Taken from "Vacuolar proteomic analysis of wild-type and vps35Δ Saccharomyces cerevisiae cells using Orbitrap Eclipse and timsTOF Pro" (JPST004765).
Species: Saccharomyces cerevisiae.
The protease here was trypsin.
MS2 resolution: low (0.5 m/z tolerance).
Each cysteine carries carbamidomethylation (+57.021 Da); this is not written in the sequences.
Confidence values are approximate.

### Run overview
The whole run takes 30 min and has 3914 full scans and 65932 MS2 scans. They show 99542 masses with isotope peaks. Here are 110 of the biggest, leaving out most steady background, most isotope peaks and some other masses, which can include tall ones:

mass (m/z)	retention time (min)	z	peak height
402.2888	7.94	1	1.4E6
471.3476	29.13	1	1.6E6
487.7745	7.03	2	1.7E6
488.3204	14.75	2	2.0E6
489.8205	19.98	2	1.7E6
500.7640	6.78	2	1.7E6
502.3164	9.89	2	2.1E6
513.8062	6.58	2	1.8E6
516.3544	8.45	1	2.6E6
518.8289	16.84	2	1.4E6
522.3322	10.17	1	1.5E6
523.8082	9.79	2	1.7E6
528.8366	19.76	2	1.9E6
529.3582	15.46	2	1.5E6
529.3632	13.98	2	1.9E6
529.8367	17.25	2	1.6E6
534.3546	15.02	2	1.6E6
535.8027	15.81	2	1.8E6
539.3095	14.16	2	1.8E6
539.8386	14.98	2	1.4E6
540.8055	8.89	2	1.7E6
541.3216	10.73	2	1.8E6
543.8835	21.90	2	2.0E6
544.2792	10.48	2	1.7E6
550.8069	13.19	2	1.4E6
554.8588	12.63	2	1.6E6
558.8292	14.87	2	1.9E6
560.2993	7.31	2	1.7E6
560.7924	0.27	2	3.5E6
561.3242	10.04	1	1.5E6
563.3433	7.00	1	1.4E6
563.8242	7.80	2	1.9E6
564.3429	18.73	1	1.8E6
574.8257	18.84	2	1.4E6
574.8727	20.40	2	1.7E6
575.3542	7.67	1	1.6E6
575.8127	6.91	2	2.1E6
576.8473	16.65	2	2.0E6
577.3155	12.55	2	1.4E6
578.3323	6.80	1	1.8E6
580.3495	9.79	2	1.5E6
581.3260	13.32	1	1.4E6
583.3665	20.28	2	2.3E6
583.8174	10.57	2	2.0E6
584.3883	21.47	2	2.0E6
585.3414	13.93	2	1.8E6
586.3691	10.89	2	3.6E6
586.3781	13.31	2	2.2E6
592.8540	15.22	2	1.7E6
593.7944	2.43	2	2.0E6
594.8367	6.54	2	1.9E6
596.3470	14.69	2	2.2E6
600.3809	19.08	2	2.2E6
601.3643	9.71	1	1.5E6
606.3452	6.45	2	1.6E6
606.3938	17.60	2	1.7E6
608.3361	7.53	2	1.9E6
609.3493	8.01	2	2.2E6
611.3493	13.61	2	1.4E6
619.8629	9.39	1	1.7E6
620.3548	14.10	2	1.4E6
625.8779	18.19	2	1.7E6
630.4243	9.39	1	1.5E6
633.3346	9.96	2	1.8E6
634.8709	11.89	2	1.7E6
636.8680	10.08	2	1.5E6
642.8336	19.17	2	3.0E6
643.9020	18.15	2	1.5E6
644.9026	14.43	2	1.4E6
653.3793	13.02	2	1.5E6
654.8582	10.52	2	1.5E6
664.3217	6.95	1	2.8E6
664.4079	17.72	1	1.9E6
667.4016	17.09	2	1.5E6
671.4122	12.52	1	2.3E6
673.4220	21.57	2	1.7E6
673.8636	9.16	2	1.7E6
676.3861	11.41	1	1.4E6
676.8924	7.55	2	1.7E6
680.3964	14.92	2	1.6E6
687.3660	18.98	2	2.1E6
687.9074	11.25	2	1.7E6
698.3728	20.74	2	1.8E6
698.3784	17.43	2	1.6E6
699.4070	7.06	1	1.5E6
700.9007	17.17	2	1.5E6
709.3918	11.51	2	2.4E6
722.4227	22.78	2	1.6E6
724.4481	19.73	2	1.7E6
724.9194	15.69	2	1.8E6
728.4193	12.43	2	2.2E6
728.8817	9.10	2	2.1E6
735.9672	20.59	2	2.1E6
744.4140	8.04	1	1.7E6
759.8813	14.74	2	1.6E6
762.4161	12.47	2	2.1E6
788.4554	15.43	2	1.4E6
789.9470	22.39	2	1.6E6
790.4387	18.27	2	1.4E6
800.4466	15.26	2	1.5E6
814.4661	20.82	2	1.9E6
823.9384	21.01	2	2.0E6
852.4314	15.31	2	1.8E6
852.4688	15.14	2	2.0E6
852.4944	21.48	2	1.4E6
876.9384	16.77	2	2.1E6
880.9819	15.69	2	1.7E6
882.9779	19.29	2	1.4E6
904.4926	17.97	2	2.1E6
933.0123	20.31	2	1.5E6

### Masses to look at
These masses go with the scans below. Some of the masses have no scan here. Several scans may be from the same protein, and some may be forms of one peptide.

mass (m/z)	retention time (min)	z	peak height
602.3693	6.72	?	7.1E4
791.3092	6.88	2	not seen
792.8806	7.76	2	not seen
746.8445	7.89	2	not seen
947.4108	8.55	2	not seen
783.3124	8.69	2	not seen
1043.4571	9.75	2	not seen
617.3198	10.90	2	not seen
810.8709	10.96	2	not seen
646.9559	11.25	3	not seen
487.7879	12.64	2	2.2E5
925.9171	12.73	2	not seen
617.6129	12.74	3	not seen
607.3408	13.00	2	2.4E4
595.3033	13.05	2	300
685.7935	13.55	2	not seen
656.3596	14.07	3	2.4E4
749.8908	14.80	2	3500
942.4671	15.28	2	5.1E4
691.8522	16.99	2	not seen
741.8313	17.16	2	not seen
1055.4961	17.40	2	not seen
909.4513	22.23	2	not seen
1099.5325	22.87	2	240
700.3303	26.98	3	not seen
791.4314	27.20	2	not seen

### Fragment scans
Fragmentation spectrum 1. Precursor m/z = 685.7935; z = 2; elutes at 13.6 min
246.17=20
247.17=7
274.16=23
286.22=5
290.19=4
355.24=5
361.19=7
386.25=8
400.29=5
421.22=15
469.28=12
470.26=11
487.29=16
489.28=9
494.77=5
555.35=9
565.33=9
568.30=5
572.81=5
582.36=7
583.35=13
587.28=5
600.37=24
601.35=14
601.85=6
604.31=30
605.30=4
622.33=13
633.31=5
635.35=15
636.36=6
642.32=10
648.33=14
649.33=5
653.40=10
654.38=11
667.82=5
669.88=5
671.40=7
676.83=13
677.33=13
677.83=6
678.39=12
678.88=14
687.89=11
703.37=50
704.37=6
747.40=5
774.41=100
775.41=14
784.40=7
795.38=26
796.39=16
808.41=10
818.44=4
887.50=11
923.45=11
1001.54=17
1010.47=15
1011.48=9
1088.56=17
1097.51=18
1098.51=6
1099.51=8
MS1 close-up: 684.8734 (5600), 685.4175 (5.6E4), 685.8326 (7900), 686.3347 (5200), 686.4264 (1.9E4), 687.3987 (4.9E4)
Assignments:
* 290.19 = y2
* 421.22 = y3
* 635.35 = y5
* 795.38 = y6
* 923.45 = y7
* 1010.47 = y8
* 1097.51 = y9
* 642.32 = y10 2+
* 274.16 = b2
* 361.19 = b3
* 633.31 = y10-H2O 2+
* 246.17 = a2
* 676.83 = parent-H2O 2+
* 636.36 = y5 13C
* 796.39 = y6 13C
* 1011.48 = y8 13C
* 1098.51 = y9 13C
Leading candidate: SWSSQCTLMDR [0.99]
Source protein: Alpha-mannosidase (AMS1, P22855)

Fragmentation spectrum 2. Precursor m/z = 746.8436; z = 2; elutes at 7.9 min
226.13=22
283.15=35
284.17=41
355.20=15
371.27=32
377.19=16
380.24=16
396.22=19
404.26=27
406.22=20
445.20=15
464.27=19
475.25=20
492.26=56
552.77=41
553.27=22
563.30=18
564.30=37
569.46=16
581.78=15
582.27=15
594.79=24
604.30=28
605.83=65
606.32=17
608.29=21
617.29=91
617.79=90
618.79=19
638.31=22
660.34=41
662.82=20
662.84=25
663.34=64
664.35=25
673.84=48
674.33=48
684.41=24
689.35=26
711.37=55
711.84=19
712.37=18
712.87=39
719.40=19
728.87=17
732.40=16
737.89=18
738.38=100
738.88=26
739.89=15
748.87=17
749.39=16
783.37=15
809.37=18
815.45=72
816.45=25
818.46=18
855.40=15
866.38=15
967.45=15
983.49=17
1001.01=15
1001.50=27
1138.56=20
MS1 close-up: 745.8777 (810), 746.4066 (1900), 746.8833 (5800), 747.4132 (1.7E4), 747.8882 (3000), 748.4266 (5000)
Assignments:
* 684.41 = y6
* 815.45 = y7
* 1001.50 = y9
* 1138.56 = y10
* 662.84 = y12 2+
* 711.37 = y13 2+
* 284.17 = b3
* 355.20 = b4
* 492.26 = b5
* 563.30 = b6
* 809.37 = b8
* 866.38 = b9
* 967.45 = b10
* 552.77 = b11 2+
* 617.29 = b12 2+
* 673.84 = b13 2+
* 983.49 = y9-H2O
* 660.34 = b7-H2O
* 464.27 = a5
* 737.89 = parent-H2O 2+
* 816.45 = y7 13C
Leading candidate: APDAHADMGTHEIK [0.99]
Source protein: Alpha-mannosidase (AMS1, P22855)

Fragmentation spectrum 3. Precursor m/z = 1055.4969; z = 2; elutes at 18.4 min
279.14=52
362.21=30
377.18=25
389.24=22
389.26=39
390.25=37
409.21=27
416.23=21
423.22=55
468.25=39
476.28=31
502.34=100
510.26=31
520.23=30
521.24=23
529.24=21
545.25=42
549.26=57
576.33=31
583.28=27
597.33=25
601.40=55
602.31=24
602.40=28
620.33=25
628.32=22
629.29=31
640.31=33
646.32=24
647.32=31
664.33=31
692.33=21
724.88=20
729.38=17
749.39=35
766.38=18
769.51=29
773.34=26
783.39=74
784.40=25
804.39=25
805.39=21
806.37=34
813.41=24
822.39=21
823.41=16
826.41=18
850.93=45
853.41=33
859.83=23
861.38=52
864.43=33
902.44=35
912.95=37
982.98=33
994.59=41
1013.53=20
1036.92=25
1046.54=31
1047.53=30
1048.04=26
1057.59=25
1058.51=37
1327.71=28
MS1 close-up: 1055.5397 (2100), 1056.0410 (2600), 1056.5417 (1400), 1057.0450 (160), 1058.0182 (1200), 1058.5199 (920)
Assignments:
* 389.26 = y4
* 502.34 = y5
* 601.40 = y6
* 1327.71 = y12
* 409.21 = b4
* 583.28 = b6
* 783.39 = b8
* 822.39 = b9-H2O
* 664.33 = b7-H2O or y12 2+
* 1046.54 = parent-H2O 2+
* 602.31 = y6 13C
* 784.40 = b8 13C
Leading candidate: GSYTSSVTGYDDYIVLANGK [0.70]
Source protein: Alpha-mannosidase (AMS1, P22855), if the peptide is right

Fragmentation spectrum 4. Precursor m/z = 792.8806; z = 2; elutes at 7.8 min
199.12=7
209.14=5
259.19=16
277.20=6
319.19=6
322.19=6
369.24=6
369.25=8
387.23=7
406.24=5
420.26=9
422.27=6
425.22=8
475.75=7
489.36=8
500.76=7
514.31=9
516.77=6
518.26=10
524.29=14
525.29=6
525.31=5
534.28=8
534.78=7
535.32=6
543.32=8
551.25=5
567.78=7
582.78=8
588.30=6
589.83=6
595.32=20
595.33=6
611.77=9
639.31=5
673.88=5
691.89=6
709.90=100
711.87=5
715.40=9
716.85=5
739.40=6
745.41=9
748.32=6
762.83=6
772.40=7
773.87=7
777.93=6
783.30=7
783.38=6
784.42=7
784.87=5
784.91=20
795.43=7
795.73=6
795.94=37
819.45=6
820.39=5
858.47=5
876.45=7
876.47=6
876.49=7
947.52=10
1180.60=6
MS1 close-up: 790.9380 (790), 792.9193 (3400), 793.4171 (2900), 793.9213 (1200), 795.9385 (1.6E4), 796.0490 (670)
Assignments:
* 518.26 = y4
* 209.14 = b2
* 425.22 = b4
* 524.29 = b5
* 595.32 = b6
* 534.28 = b10 2+
* 1180.60 = b11
* 259.19 = y2-NH3
* 387.23 = y3-H2O
* 715.40 = y13-H2O 2+
* 525.29 = b5 13C
Leading candidate: HASEVAENQTLEEK [0.90]
Source protein: Serine/threonine-protein kinase ATG1 (ATG1, P53104)

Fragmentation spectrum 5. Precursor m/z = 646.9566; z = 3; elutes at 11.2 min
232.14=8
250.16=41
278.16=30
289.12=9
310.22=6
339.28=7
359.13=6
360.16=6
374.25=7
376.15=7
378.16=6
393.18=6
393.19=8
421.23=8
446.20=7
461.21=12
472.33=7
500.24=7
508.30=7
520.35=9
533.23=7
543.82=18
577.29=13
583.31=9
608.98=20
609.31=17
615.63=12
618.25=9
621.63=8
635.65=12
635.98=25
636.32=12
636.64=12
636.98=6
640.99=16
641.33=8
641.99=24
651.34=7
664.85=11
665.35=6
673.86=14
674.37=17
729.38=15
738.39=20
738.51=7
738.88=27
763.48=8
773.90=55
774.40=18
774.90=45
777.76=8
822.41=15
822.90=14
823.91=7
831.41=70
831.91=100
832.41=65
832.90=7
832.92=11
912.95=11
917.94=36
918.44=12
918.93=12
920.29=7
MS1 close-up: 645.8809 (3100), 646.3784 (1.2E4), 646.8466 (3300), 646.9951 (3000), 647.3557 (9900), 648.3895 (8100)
Assignments:
* 310.22 = y2
* 520.35 = y4
* 763.48 = y6
* 508.30 = y8 2+
* 543.82 = y9 2+
* 673.86 = y11 2+
* 738.39 = y12 2+
* 773.90 = y13 2+
* 831.41 = y14 2+
* 912.95 = y15 2+
* 278.16 = b2
* 393.19 = b3
* 376.15 = b3-NH3
* 446.20 = b4-H2O
* 250.16 = a2
* 609.31 = y10 2+ or y15 3+
* 640.99 = parent-H2O 3+
Leading candidate: NYDAEEMAHDDKPLYK [0.99]
Source protein: High-affinity hexose transporter HXT6 (HXT6, P39003)

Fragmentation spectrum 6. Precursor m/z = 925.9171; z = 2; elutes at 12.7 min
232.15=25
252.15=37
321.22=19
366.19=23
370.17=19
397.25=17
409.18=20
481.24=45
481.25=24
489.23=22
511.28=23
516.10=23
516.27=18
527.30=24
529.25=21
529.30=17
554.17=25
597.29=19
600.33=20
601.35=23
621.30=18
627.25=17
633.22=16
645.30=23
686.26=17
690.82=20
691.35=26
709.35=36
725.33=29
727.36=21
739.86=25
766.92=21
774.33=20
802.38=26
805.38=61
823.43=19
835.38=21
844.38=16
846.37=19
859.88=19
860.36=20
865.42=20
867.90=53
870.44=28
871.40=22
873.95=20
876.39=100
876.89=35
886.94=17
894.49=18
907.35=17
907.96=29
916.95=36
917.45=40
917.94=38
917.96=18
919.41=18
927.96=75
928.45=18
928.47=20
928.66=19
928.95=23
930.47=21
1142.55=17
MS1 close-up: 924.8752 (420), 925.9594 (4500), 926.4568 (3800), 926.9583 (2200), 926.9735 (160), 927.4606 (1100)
Assignments:
* 321.22 = y3
* 481.24 = y4
* 709.35 = y6
* 252.15 = b2
* 366.19 = b3
* 529.25 = b4
* 1142.55 = b10
* 691.35 = y6-H2O
* 805.38 = y7-NH3
* 511.28 = b4-H2O
* 725.33 = b6-NH3
* 916.95 = parent-H2O 2+
Leading candidate: HNNYNVESAIEVCSSK [0.90]
Source protein: Vacuolar protein sorting-associated protein 41 (VPS41, P38959)

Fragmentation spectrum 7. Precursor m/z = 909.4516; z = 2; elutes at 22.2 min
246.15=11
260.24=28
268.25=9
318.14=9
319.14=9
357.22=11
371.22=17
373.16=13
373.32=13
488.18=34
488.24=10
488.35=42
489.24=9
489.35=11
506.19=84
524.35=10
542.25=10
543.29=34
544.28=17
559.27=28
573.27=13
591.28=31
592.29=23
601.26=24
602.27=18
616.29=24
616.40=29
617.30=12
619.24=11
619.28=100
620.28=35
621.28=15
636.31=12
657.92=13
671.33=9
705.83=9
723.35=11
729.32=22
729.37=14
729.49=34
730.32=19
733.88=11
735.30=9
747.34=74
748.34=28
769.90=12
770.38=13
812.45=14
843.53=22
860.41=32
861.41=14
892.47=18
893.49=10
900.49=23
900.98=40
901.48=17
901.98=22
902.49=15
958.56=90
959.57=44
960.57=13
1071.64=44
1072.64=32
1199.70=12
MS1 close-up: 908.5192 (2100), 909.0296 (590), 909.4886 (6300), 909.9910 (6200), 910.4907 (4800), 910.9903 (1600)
Assignments:
* 260.24 = y2
* 373.32 = y3
* 488.35 = y4
* 616.40 = y5
* 729.49 = y6
* 843.53 = y7
* 958.56 = y8
* 1071.64 = y9
* 1199.70 = y10
* 506.19 = b5
* 619.28 = b6
* 747.34 = b7
* 860.41 = b8
* 373.16 = b4-H2O
* 488.18 = b5-H2O
* 601.26 = b6-H2O
* 729.32 = b7-H2O
* 591.28 = a6
* 900.49 = parent-H2O 2+
* 489.24 = y4 13C
* 617.30 = y5 13C
* 620.28 = b6 13C
* 748.34 = b7 13C
* 861.41 = b8 13C
* 959.57 = y8 13C
* 1072.64 = y9 13C
Leading candidate: GMSDDLQIDNLQDIIK [0.99]
Source protein: Vacuolar protein sorting-associated protein 41 (VPS41, P38959)

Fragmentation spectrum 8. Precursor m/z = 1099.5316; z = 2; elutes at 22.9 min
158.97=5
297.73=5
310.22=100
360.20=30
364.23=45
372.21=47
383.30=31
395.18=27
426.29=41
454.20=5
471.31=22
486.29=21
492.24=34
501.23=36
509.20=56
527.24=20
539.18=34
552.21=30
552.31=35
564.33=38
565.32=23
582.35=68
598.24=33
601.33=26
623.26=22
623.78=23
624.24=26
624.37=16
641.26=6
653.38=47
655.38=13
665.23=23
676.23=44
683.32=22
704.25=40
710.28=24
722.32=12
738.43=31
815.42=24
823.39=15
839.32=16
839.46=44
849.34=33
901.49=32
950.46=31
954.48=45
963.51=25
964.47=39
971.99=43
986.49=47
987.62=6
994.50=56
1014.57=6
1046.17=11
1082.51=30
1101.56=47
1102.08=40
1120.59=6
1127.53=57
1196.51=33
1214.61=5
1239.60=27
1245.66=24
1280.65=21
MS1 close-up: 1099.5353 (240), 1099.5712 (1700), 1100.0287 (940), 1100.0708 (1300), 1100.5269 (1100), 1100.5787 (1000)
Assignments:
* 310.22 = y2
* 552.31 = y4
* 738.43 = y6
* 901.49 = y7
* 1014.57 = y8
* 994.50 = y16 2+
* 454.20 = b4
* 582.35 = b5
* 653.38 = b6
* 839.46 = b7
* 954.48 = b8
* 564.33 = b5-H2O
* 1280.65 = b11-NH3
* 426.29 = a4
* 158.97 = imm. W
Leading candidate: PLGWQAWDTELYSVNQYK [0.99]
Source protein: Alpha-mannosidase (AMS1, P22855)

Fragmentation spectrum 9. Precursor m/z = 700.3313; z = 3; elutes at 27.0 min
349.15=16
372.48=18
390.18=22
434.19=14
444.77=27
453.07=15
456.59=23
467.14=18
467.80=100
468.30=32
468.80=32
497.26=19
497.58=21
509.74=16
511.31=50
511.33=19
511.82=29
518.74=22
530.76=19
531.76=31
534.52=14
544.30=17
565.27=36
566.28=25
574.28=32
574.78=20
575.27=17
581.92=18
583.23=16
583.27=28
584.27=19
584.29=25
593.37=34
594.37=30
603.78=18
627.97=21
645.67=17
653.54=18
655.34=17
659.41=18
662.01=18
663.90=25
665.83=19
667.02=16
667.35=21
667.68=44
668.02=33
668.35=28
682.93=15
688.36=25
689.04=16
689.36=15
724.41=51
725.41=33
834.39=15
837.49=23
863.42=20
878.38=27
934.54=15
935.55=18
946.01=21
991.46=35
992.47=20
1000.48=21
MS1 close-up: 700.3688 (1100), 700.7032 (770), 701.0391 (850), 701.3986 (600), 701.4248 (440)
Assignments: none
Leading candidate: unidentified

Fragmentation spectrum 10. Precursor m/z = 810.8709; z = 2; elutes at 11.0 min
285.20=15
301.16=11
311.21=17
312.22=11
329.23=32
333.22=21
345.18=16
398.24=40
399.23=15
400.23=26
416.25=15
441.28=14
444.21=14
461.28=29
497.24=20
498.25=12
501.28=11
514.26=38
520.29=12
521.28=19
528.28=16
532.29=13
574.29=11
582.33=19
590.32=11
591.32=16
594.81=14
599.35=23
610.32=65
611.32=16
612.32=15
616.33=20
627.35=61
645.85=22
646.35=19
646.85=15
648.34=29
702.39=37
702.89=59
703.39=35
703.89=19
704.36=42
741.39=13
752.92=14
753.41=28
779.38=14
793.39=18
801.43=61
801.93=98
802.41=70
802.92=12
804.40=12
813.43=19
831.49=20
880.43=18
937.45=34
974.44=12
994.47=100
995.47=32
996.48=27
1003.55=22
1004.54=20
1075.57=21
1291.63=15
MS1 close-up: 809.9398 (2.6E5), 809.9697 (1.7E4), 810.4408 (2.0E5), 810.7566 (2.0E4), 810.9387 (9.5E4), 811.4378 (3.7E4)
Assignments:
* 520.29 = y5
* 648.34 = y6
* 779.38 = y7
* 880.43 = y8
* 937.45 = y9
* 994.47 = y10
* 704.36 = y14 2+
* 285.20 = b4
* 400.23 = b5
* 514.26 = b6
* 627.35 = b7
* 741.39 = b9
* 301.16 = y3-H2O
* 497.24 = b6-NH3
* 610.32 = b7-NH3
* 599.35 = a7
* 801.93 = parent-H2O 2+
* 995.47 = y10 13C
Leading candidate: GGVADNIGGTMQNSGSR [0.99]
Source protein: Protein YIP4 (YIP4, P53093)

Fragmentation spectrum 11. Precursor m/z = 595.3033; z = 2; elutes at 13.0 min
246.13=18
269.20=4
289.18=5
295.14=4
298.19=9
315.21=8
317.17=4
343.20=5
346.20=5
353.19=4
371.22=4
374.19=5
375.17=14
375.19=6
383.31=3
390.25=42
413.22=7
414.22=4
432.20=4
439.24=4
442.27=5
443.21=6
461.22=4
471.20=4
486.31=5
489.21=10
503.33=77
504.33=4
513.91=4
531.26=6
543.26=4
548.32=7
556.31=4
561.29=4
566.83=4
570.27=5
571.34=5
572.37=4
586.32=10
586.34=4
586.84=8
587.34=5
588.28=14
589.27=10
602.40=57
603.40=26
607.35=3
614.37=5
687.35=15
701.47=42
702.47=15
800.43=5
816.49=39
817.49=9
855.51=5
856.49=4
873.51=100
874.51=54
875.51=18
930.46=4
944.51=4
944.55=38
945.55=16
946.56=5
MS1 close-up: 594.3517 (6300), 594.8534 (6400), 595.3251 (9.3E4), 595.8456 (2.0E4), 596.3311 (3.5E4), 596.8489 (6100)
Assignments:
* 390.25 = y3
* 503.33 = y4
* 602.40 = y5
* 701.47 = y6
* 816.49 = y7
* 873.51 = y8
* 944.55 = y9
* 566.83 = y11 2+
* 246.13 = b3
* 317.17 = b4
* 374.19 = b5
* 489.21 = b6
* 588.28 = b7
* 687.35 = b8
* 800.43 = b9
* 486.31 = y4-NH3
* 855.51 = y8-H2O
* 471.20 = b6-H2O
* 570.27 = b7-H2O
* 289.18 = a4
* 346.20 = a5
* 461.22 = a6
* 586.32 = parent-H2O 2+
* 504.33 = y4 13C
* 603.40 = y5 13C
* 702.47 = y6 13C
* 817.49 = y7 13C
* 874.51 = y8 13C
* 945.55 = y9 13C
Leading candidate: GGMAGDVVLSQR [0.99]
Source protein: Vacuolar protein sorting-associated protein 41 (VPS41, P38959)

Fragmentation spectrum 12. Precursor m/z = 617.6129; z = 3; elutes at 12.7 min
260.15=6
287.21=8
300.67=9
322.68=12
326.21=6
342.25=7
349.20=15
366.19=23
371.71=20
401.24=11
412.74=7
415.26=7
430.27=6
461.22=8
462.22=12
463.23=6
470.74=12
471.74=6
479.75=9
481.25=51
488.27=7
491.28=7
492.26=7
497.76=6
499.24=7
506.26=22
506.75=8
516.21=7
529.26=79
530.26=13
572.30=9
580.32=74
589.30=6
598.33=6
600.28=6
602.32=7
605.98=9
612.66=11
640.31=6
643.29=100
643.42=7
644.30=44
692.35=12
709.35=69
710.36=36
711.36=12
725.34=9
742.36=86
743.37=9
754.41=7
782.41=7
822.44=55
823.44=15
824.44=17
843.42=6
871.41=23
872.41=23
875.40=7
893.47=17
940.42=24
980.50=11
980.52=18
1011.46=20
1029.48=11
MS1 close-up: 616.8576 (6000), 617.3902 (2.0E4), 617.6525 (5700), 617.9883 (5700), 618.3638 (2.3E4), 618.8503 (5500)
The same neutral mass as scan 6, in a different charge state and at about the same time. Recurring here: that scan's b3, b4, y4 and y6.
Assignments:
* 481.25 = y4
* 580.32 = y5
* 709.35 = y6
* 822.44 = y7
* 893.47 = y8
* 980.52 = y9
* 366.19 = b3
* 529.26 = b4
* 643.29 = b5
* 742.36 = b6
* 371.71 = b6 2+
* 871.41 = b7
* 479.75 = b8 2+
* 1029.48 = b9
* 692.35 = y6-NH3
* 349.20 = b3-NH3
* 725.34 = b6-NH3
* 940.42 = b8-H2O
* 470.74 = b8-H2O 2+
* 1011.46 = b9-H2O
* 506.26 = b9-H2O 2+
* 843.42 = a7
* 530.26 = b4 13C
* 710.36 = y6 13C
* 823.44 = y7 13C
Leading candidate: HNNYNVESAIEVCSSK [0.99]
Source protein: Vacuolar protein sorting-associated protein 41 (VPS41, P38959)

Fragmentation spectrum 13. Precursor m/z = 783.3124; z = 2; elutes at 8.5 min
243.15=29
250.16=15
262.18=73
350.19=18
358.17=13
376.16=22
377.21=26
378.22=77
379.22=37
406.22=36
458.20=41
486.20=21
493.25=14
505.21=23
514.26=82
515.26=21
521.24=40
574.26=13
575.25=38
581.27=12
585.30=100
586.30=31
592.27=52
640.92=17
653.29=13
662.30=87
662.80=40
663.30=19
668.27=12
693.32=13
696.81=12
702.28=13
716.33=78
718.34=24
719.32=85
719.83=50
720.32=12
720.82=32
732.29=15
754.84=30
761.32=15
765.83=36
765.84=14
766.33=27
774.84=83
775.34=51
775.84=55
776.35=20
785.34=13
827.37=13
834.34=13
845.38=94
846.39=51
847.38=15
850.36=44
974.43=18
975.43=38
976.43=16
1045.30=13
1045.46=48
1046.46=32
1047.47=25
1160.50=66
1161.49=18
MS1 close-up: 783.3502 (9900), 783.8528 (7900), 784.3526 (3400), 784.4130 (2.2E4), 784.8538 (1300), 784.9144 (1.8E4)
Assignments:
* 262.18 = y2
* 377.21 = y3
* 514.26 = y4
* 585.30 = y5
* 716.33 = y6
* 845.38 = y7
* 974.43 = y8
* 1045.46 = y9
* 1160.50 = y10
* 662.30 = y11 2+
* 719.32 = y12 2+
* 754.84 = y13 2+
* 243.15 = b3
* 406.22 = b4
* 521.24 = b5
* 592.27 = b6
* 850.36 = b8
* 827.37 = y7-H2O
* 574.26 = b6-H2O
* 575.25 = b6-NH3
* 378.22 = a4
* 493.25 = a5
* 693.32 = a7
* 515.26 = y4 13C
* 586.30 = y5 13C
* 846.39 = y7 13C
* 1046.46 = y9 13C
* 1161.49 = y10 13C
Leading candidate: GANYDAEEMAHDDK [0.99]
Source protein: High-affinity hexose transporter HXT6 (HXT6, P39003)

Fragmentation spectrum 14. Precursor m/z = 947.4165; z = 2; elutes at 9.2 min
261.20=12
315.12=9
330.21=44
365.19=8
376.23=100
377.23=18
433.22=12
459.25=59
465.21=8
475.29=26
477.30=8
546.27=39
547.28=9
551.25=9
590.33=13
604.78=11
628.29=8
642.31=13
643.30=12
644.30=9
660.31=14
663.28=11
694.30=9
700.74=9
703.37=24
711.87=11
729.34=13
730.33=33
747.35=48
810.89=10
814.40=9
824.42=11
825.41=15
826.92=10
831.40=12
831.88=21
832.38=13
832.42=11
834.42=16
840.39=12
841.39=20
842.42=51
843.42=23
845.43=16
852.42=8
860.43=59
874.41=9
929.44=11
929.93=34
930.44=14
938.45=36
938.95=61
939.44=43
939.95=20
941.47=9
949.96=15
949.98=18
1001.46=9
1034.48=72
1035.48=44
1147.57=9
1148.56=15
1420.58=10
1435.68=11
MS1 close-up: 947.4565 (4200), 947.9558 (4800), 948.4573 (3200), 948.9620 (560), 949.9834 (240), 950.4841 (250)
Assignments:
* 261.20 = y2
* 376.23 = y3
* 475.29 = y4
* 703.37 = y6
* 832.38 = y7
* 1034.48 = y9
* 1147.57 = y10
* 1435.68 = y13
* 840.39 = y15 2+
* 330.21 = b3
* 459.25 = b4
* 546.27 = b5
* 660.31 = b6
* 747.35 = b7
* 860.43 = b8
* 814.40 = y7-H2O
* 642.31 = b6-H2O
* 729.34 = b7-H2O
* 730.33 = b7-NH3
* 842.42 = b8-H2O
* 929.44 = b9-H2O or y8-H2O
* 930.44 = b9-NH3 or y8-NH3
* 938.45 = parent-H2O 2+
* 377.23 = y3 13C
* 547.28 = b5 13C
* 1035.48 = y9 13C
Leading candidate: TIDESNSISDENNVDNK [0.99]
Source protein: Vacuolar protein sorting-associated protein 41 (VPS41, P38959)

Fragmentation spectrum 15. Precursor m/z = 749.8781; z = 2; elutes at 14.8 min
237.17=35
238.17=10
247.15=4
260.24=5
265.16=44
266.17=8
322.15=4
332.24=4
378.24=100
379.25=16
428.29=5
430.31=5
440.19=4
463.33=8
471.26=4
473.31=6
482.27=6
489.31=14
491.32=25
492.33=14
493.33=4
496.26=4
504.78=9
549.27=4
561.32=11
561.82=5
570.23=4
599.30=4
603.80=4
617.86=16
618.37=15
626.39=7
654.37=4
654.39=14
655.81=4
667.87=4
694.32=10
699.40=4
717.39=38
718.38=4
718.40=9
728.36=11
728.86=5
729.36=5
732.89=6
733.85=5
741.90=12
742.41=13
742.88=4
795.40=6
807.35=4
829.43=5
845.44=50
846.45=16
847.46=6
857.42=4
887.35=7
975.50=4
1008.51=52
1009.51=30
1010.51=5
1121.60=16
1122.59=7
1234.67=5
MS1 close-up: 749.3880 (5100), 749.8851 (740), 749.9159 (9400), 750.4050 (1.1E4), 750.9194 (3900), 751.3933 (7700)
Assignments:
* 260.24 = y2
* 489.31 = y4
* 717.39 = y6
* 845.44 = y7
* 1008.51 = y8
* 504.78 = y8 2+
* 1121.60 = y9
* 561.32 = y9 2+
* 1234.67 = y10
* 617.86 = y10 2+
* 265.16 = b2
* 378.24 = b3
* 491.32 = b4
* 654.39 = b5
* 1010.51 = b8
* 471.26 = y4-H2O
* 247.15 = b2-H2O
* 473.31 = b4-H2O
* 237.17 = a2
* 463.33 = a4
* 626.39 = a5
* 379.25 = b3 13C
* 718.38 = y6 13C
* 846.45 = y7 13C
* 1009.51 = y8 13C
* 1122.59 = y9 13C
Leading candidate: TYLIYQNNDNLK [0.99]
Source protein: Bud site selection protein RAX2 (RAX2, Q12465)

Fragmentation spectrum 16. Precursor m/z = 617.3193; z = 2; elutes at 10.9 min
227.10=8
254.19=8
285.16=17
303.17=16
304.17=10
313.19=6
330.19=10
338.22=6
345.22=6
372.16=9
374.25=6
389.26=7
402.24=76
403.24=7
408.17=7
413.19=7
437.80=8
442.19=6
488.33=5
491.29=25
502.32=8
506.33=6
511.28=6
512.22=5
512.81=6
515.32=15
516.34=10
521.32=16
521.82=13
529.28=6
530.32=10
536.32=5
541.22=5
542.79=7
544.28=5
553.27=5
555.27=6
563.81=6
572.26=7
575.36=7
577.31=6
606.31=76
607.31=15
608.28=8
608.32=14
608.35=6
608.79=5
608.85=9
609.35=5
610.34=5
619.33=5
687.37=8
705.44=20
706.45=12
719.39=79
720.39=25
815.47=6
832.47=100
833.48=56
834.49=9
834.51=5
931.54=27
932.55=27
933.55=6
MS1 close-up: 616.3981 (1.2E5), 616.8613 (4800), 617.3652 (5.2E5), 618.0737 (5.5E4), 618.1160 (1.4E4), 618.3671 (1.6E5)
Assignments:
* 491.29 = y4
* 606.31 = y5
* 719.39 = y6
* 832.47 = y7
* 931.54 = y8
* 530.32 = y9 2+
* 303.17 = b3
* 402.24 = b4
* 515.32 = b5
* 345.22 = y3-NH3
* 815.47 = y7-NH3
* 521.32 = y9-H2O 2+
* 285.16 = b3-H2O
* 610.34 = b6-H2O
* 374.25 = a4
* 403.24 = b4 13C
* 607.31 = y5 13C
* 720.39 = y6 13C
* 833.48 = y7 13C
Leading candidate: SSQVLIDENTK [0.99]
Source protein: Importin subunit beta-1 (KAP95, Q06142)

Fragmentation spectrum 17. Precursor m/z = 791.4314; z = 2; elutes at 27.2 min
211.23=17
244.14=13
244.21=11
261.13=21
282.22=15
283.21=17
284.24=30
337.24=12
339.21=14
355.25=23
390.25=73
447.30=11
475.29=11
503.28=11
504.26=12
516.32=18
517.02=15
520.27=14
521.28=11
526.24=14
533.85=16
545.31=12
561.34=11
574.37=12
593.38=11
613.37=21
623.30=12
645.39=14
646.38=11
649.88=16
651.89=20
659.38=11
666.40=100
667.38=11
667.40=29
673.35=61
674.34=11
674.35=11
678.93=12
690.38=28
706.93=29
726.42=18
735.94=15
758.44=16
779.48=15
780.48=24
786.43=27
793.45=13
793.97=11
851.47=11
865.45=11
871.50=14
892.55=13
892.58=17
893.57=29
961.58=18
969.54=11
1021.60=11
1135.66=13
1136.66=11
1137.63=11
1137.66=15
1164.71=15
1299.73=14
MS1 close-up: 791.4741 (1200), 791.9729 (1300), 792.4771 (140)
Assignments:
* 390.25 = y3
* 503.28 = y4
* 666.40 = y5
* 779.48 = y6
* 892.58 = y7
* 1021.60 = y8
* 1135.66 = y9
* 649.88 = y10 2+
* 284.24 = b3
* 447.30 = b4
* 561.34 = b5
* 690.38 = b6
* 673.35 = b6-NH3
* 786.43 = b7-NH3
* 1164.71 = a10
* 667.38 = y5 13C
* 674.34 = b6-NH3 13C
* 1136.66 = y9 13C
Leading candidate: LGLYNELIYLWGK [0.90]
Source protein: Vacuolar protein sorting-associated protein 41 (VPS41, P38959)

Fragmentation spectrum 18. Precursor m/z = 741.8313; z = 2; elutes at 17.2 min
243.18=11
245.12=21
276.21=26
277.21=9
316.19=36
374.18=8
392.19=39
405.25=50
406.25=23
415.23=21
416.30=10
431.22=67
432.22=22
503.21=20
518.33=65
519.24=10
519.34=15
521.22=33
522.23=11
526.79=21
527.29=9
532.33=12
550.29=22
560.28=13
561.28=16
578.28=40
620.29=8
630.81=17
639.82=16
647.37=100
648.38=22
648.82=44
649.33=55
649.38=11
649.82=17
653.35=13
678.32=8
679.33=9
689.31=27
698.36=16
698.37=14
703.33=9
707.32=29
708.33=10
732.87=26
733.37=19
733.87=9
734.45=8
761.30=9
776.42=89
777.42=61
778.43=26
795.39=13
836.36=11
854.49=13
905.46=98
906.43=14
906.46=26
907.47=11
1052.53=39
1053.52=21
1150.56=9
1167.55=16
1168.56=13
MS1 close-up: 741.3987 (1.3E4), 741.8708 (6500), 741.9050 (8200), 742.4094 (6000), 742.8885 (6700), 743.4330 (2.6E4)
Assignments:
* 276.21 = y2
* 405.25 = y3
* 518.33 = y4
* 647.37 = y5
* 776.42 = y6
* 905.46 = y7
* 1052.53 = y8
* 526.79 = y8 2+
* 1167.55 = y9
* 648.82 = y10 2+
* 698.36 = y11 2+
* 316.19 = b3
* 431.22 = b4
* 578.28 = b5
* 707.32 = b6
* 836.36 = b7
* 1150.56 = y9-NH3
* 560.28 = b5-H2O
* 689.31 = b6-H2O
* 550.29 = a5
* 679.33 = a6
* 732.87 = parent-H2O 2+
* 432.22 = b4 13C
* 519.24 = y4 13C
* 648.38 = y5 13C
* 708.33 = b6 13C
* 906.43 = y7 13C
* 1053.52 = y8 13C
* 1168.56 = y9 13C
Leading candidate: SVEDFEEELETR [0.99]
Source protein: Vacuolar protein sorting-associated protein 41 (VPS41, P38959)

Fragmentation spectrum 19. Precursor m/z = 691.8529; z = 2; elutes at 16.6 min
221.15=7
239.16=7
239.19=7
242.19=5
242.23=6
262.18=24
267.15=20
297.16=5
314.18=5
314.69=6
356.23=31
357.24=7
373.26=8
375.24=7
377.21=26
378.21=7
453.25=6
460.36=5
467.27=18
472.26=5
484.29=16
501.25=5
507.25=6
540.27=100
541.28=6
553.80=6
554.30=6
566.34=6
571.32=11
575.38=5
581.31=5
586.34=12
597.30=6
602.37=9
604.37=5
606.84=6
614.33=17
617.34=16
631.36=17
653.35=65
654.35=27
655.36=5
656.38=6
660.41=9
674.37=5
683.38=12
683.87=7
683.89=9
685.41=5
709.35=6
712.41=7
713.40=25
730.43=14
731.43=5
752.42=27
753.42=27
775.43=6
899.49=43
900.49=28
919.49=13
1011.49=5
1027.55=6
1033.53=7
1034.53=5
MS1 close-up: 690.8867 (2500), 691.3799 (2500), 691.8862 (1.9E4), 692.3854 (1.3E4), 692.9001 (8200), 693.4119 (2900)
Assignments:
* 262.18 = y2
* 377.21 = y3
* 540.27 = y4
* 653.35 = y5
* 752.42 = y6
* 899.49 = y7
* 1027.55 = y8
* 571.32 = y9 2+
* 606.84 = y10 2+
* 242.23 = b3
* 356.23 = b4
* 484.29 = b5
* 631.36 = b6
* 730.43 = b7
* 467.27 = b5-NH3
* 614.33 = b6-NH3
* 712.41 = b7-H2O
* 713.40 = b7-NH3
* 357.24 = b4 13C
* 378.21 = y3 13C
* 541.28 = y4 13C
* 654.35 = y5 13C
* 731.43 = b7 13C
* 900.49 = y7 13C
Leading candidate: LGANQFVIYDDK [0.99]
Source protein: Alpha-mannosidase (AMS1, P22855)

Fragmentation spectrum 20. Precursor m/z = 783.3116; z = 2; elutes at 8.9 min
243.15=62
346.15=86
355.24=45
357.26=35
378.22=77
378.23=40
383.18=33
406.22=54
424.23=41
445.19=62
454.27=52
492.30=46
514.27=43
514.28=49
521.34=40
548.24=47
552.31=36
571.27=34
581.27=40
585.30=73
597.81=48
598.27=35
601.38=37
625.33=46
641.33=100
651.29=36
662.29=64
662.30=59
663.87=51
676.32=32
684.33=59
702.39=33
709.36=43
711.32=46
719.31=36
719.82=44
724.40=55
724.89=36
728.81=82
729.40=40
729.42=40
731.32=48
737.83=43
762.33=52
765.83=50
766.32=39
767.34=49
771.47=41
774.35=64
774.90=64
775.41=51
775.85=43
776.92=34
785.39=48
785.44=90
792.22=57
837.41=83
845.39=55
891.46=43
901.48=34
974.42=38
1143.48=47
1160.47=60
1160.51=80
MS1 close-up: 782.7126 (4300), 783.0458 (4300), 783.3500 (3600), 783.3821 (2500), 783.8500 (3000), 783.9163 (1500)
The same precursor as scan 13 and at about the same time. The peaks in common include that scan's b5, y4, y5, y7, y8, y10, y11 2+ and y12 2+.
Assignments:
* 514.28 = y4
* 585.30 = y5
* 845.39 = y7
* 974.42 = y8
* 1160.51 = y10
* 662.29 = y11 2+
* 719.31 = y12 2+
* 243.15 = b3
* 406.22 = b4
* 521.34 = b5
* 774.35 = parent-H2O 2+
Leading candidate: GANYDAEEMAHDDK [0.99]
Source protein: High-affinity hexose transporter HXT6 (HXT6, P39003)

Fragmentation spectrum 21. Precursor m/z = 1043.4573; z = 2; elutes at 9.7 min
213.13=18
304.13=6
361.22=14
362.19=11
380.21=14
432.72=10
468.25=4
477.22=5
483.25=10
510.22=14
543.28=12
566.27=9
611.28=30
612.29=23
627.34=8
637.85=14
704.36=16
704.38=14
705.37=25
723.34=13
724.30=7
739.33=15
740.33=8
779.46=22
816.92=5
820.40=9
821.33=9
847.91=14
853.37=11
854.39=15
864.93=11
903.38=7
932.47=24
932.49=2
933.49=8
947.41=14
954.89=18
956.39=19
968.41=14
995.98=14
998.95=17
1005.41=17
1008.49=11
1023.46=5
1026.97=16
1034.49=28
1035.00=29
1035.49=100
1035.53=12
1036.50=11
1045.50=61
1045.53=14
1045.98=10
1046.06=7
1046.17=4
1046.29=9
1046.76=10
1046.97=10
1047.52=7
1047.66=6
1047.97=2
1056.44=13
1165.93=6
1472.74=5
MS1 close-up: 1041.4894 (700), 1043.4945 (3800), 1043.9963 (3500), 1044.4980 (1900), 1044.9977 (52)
Assignments:
* 304.13 = y2
* 361.22 = y3
* 704.36 = y6
* 932.47 = y8
* 611.28 = b5
* 739.33 = b6
* 853.37 = b7
* 968.41 = b8
* 956.39 = b17 2+
* 1034.49 = parent-H2O 2+
* 740.33 = b6 13C
Leading candidate: (ac)-TTDNHQNDSVLDQQSGER [0.99]
Source protein: Vacuolar protein sorting-associated protein 41 (VPS41, P38959)

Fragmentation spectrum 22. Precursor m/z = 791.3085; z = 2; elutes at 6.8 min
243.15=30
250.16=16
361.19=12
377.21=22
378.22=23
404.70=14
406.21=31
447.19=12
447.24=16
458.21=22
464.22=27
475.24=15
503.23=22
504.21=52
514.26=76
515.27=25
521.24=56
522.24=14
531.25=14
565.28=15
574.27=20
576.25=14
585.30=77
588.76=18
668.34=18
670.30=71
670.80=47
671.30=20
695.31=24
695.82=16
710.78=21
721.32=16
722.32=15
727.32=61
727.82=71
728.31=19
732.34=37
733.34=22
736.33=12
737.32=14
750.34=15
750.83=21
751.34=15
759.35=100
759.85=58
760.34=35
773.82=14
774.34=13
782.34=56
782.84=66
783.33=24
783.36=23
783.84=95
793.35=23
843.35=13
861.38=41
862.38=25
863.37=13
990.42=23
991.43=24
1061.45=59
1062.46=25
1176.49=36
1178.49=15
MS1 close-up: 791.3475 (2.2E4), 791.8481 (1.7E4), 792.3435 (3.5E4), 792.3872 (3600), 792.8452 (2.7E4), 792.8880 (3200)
Against scan 13, this peptide measures about 15.99 Da heavier. The peaks in common include that scan's b3, b4, b5, y3, y4 and y5. Shifted by that mass: that scan's y6 to 732.34, y7 to 861.38, y8 to 990.42, y9 to 1061.45, y10 to 1176.49.
Assignments:
* 377.21 = y3
* 514.26 = y4
* 585.30 = y5
* 732.34 = y6
* 861.38 = y7
* 990.42 = y8
* 1061.45 = y9
* 531.25 = y9 2+
* 1176.49 = y10
* 588.76 = y10 2+
* 670.30 = y11 2+
* 727.32 = y12 2+
* 243.15 = b3
* 406.21 = b4
* 521.24 = b5
* 721.32 = b7
* 843.35 = y7-H2O
* 503.23 = b5-H2O
* 504.21 = b5-NH3
* 574.27 = b6-H2O
* 378.22 = a4
* 782.34 = parent-H2O 2+
* 515.27 = y4 13C
* 522.24 = b5 13C
* 733.34 = y6 13C
* 862.38 = y7 13C
* 1062.46 = y9 13C
Leading candidate: GANYDAEEM(ox)AHDDK [0.99]
Source protein: High-affinity hexose transporter HXT6 (HXT6, P39003)

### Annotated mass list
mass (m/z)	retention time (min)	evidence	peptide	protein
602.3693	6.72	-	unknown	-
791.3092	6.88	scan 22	GANYDAEEM(ox)AHDDK	HXT6
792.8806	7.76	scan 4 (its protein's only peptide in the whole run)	HASEVAENQTLEEK	ATG1 (rests on one peptide)
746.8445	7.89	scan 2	APDAHADMGTHEIK	AMS1
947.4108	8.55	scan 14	TIDESNSISDENNVDNK	VPS41
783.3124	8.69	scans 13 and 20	GANYDAEEMAHDDK	HXT6
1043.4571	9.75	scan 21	(ac)-TTDNHQNDSVLDQQSGER	VPS41
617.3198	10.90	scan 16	SSQVLIDENTK	KAP95
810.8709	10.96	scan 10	GGVADNIGGTMQNSGSR	YIP4
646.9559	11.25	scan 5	NYDAEEMAHDDKPLYK	HXT6
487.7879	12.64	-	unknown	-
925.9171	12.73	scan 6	HNNYNVESAIEVCSSK	VPS41
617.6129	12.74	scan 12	HNNYNVESAIEVCSSK	VPS41
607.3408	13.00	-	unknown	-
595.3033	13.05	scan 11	GGMAGDVVLSQR	VPS41
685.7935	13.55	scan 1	SWSSQCTLMDR	AMS1
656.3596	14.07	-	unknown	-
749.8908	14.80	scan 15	TYLIYQNNDNLK	RAX2
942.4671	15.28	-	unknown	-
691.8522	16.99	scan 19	LGANQFVIYDDK	AMS1
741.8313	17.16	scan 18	SVEDFEEELETR	VPS41
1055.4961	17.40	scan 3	GSYTSSVTGYDDYIVLANGK (uncertain)	AMS1, if the peptide is right
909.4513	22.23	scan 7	GMSDDLQIDNLQDIIK	VPS41
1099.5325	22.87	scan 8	PLGWQAWDTELYSVNQYK	AMS1
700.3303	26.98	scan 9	unknown	-
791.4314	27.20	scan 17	LGLYNELIYLWGK	VPS41

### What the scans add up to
- Scans 1, 2, 8 and 19: 4 peptides of Alpha-mannosidase (AMS1, P22855). These scans cover residues 317-327, 747-776 and 924-937 of its 1083 residues. Scan 3 may belong here too.
- Scans 5, 13, 20 and 22: 2 peptides of High-affinity hexose transporter HXT6 (HXT6, P39003). These scans cover residues 547-564 of its 570 residues.
- Scans 6, 7, 11, 12, 14, 17, 18 and 21: 7 peptides of Vacuolar protein sorting-associated protein 41 (VPS41, P38959). These scans cover residues 2-36, 215-226, 642-653, 823-851 and 919-934 of its 992 residues.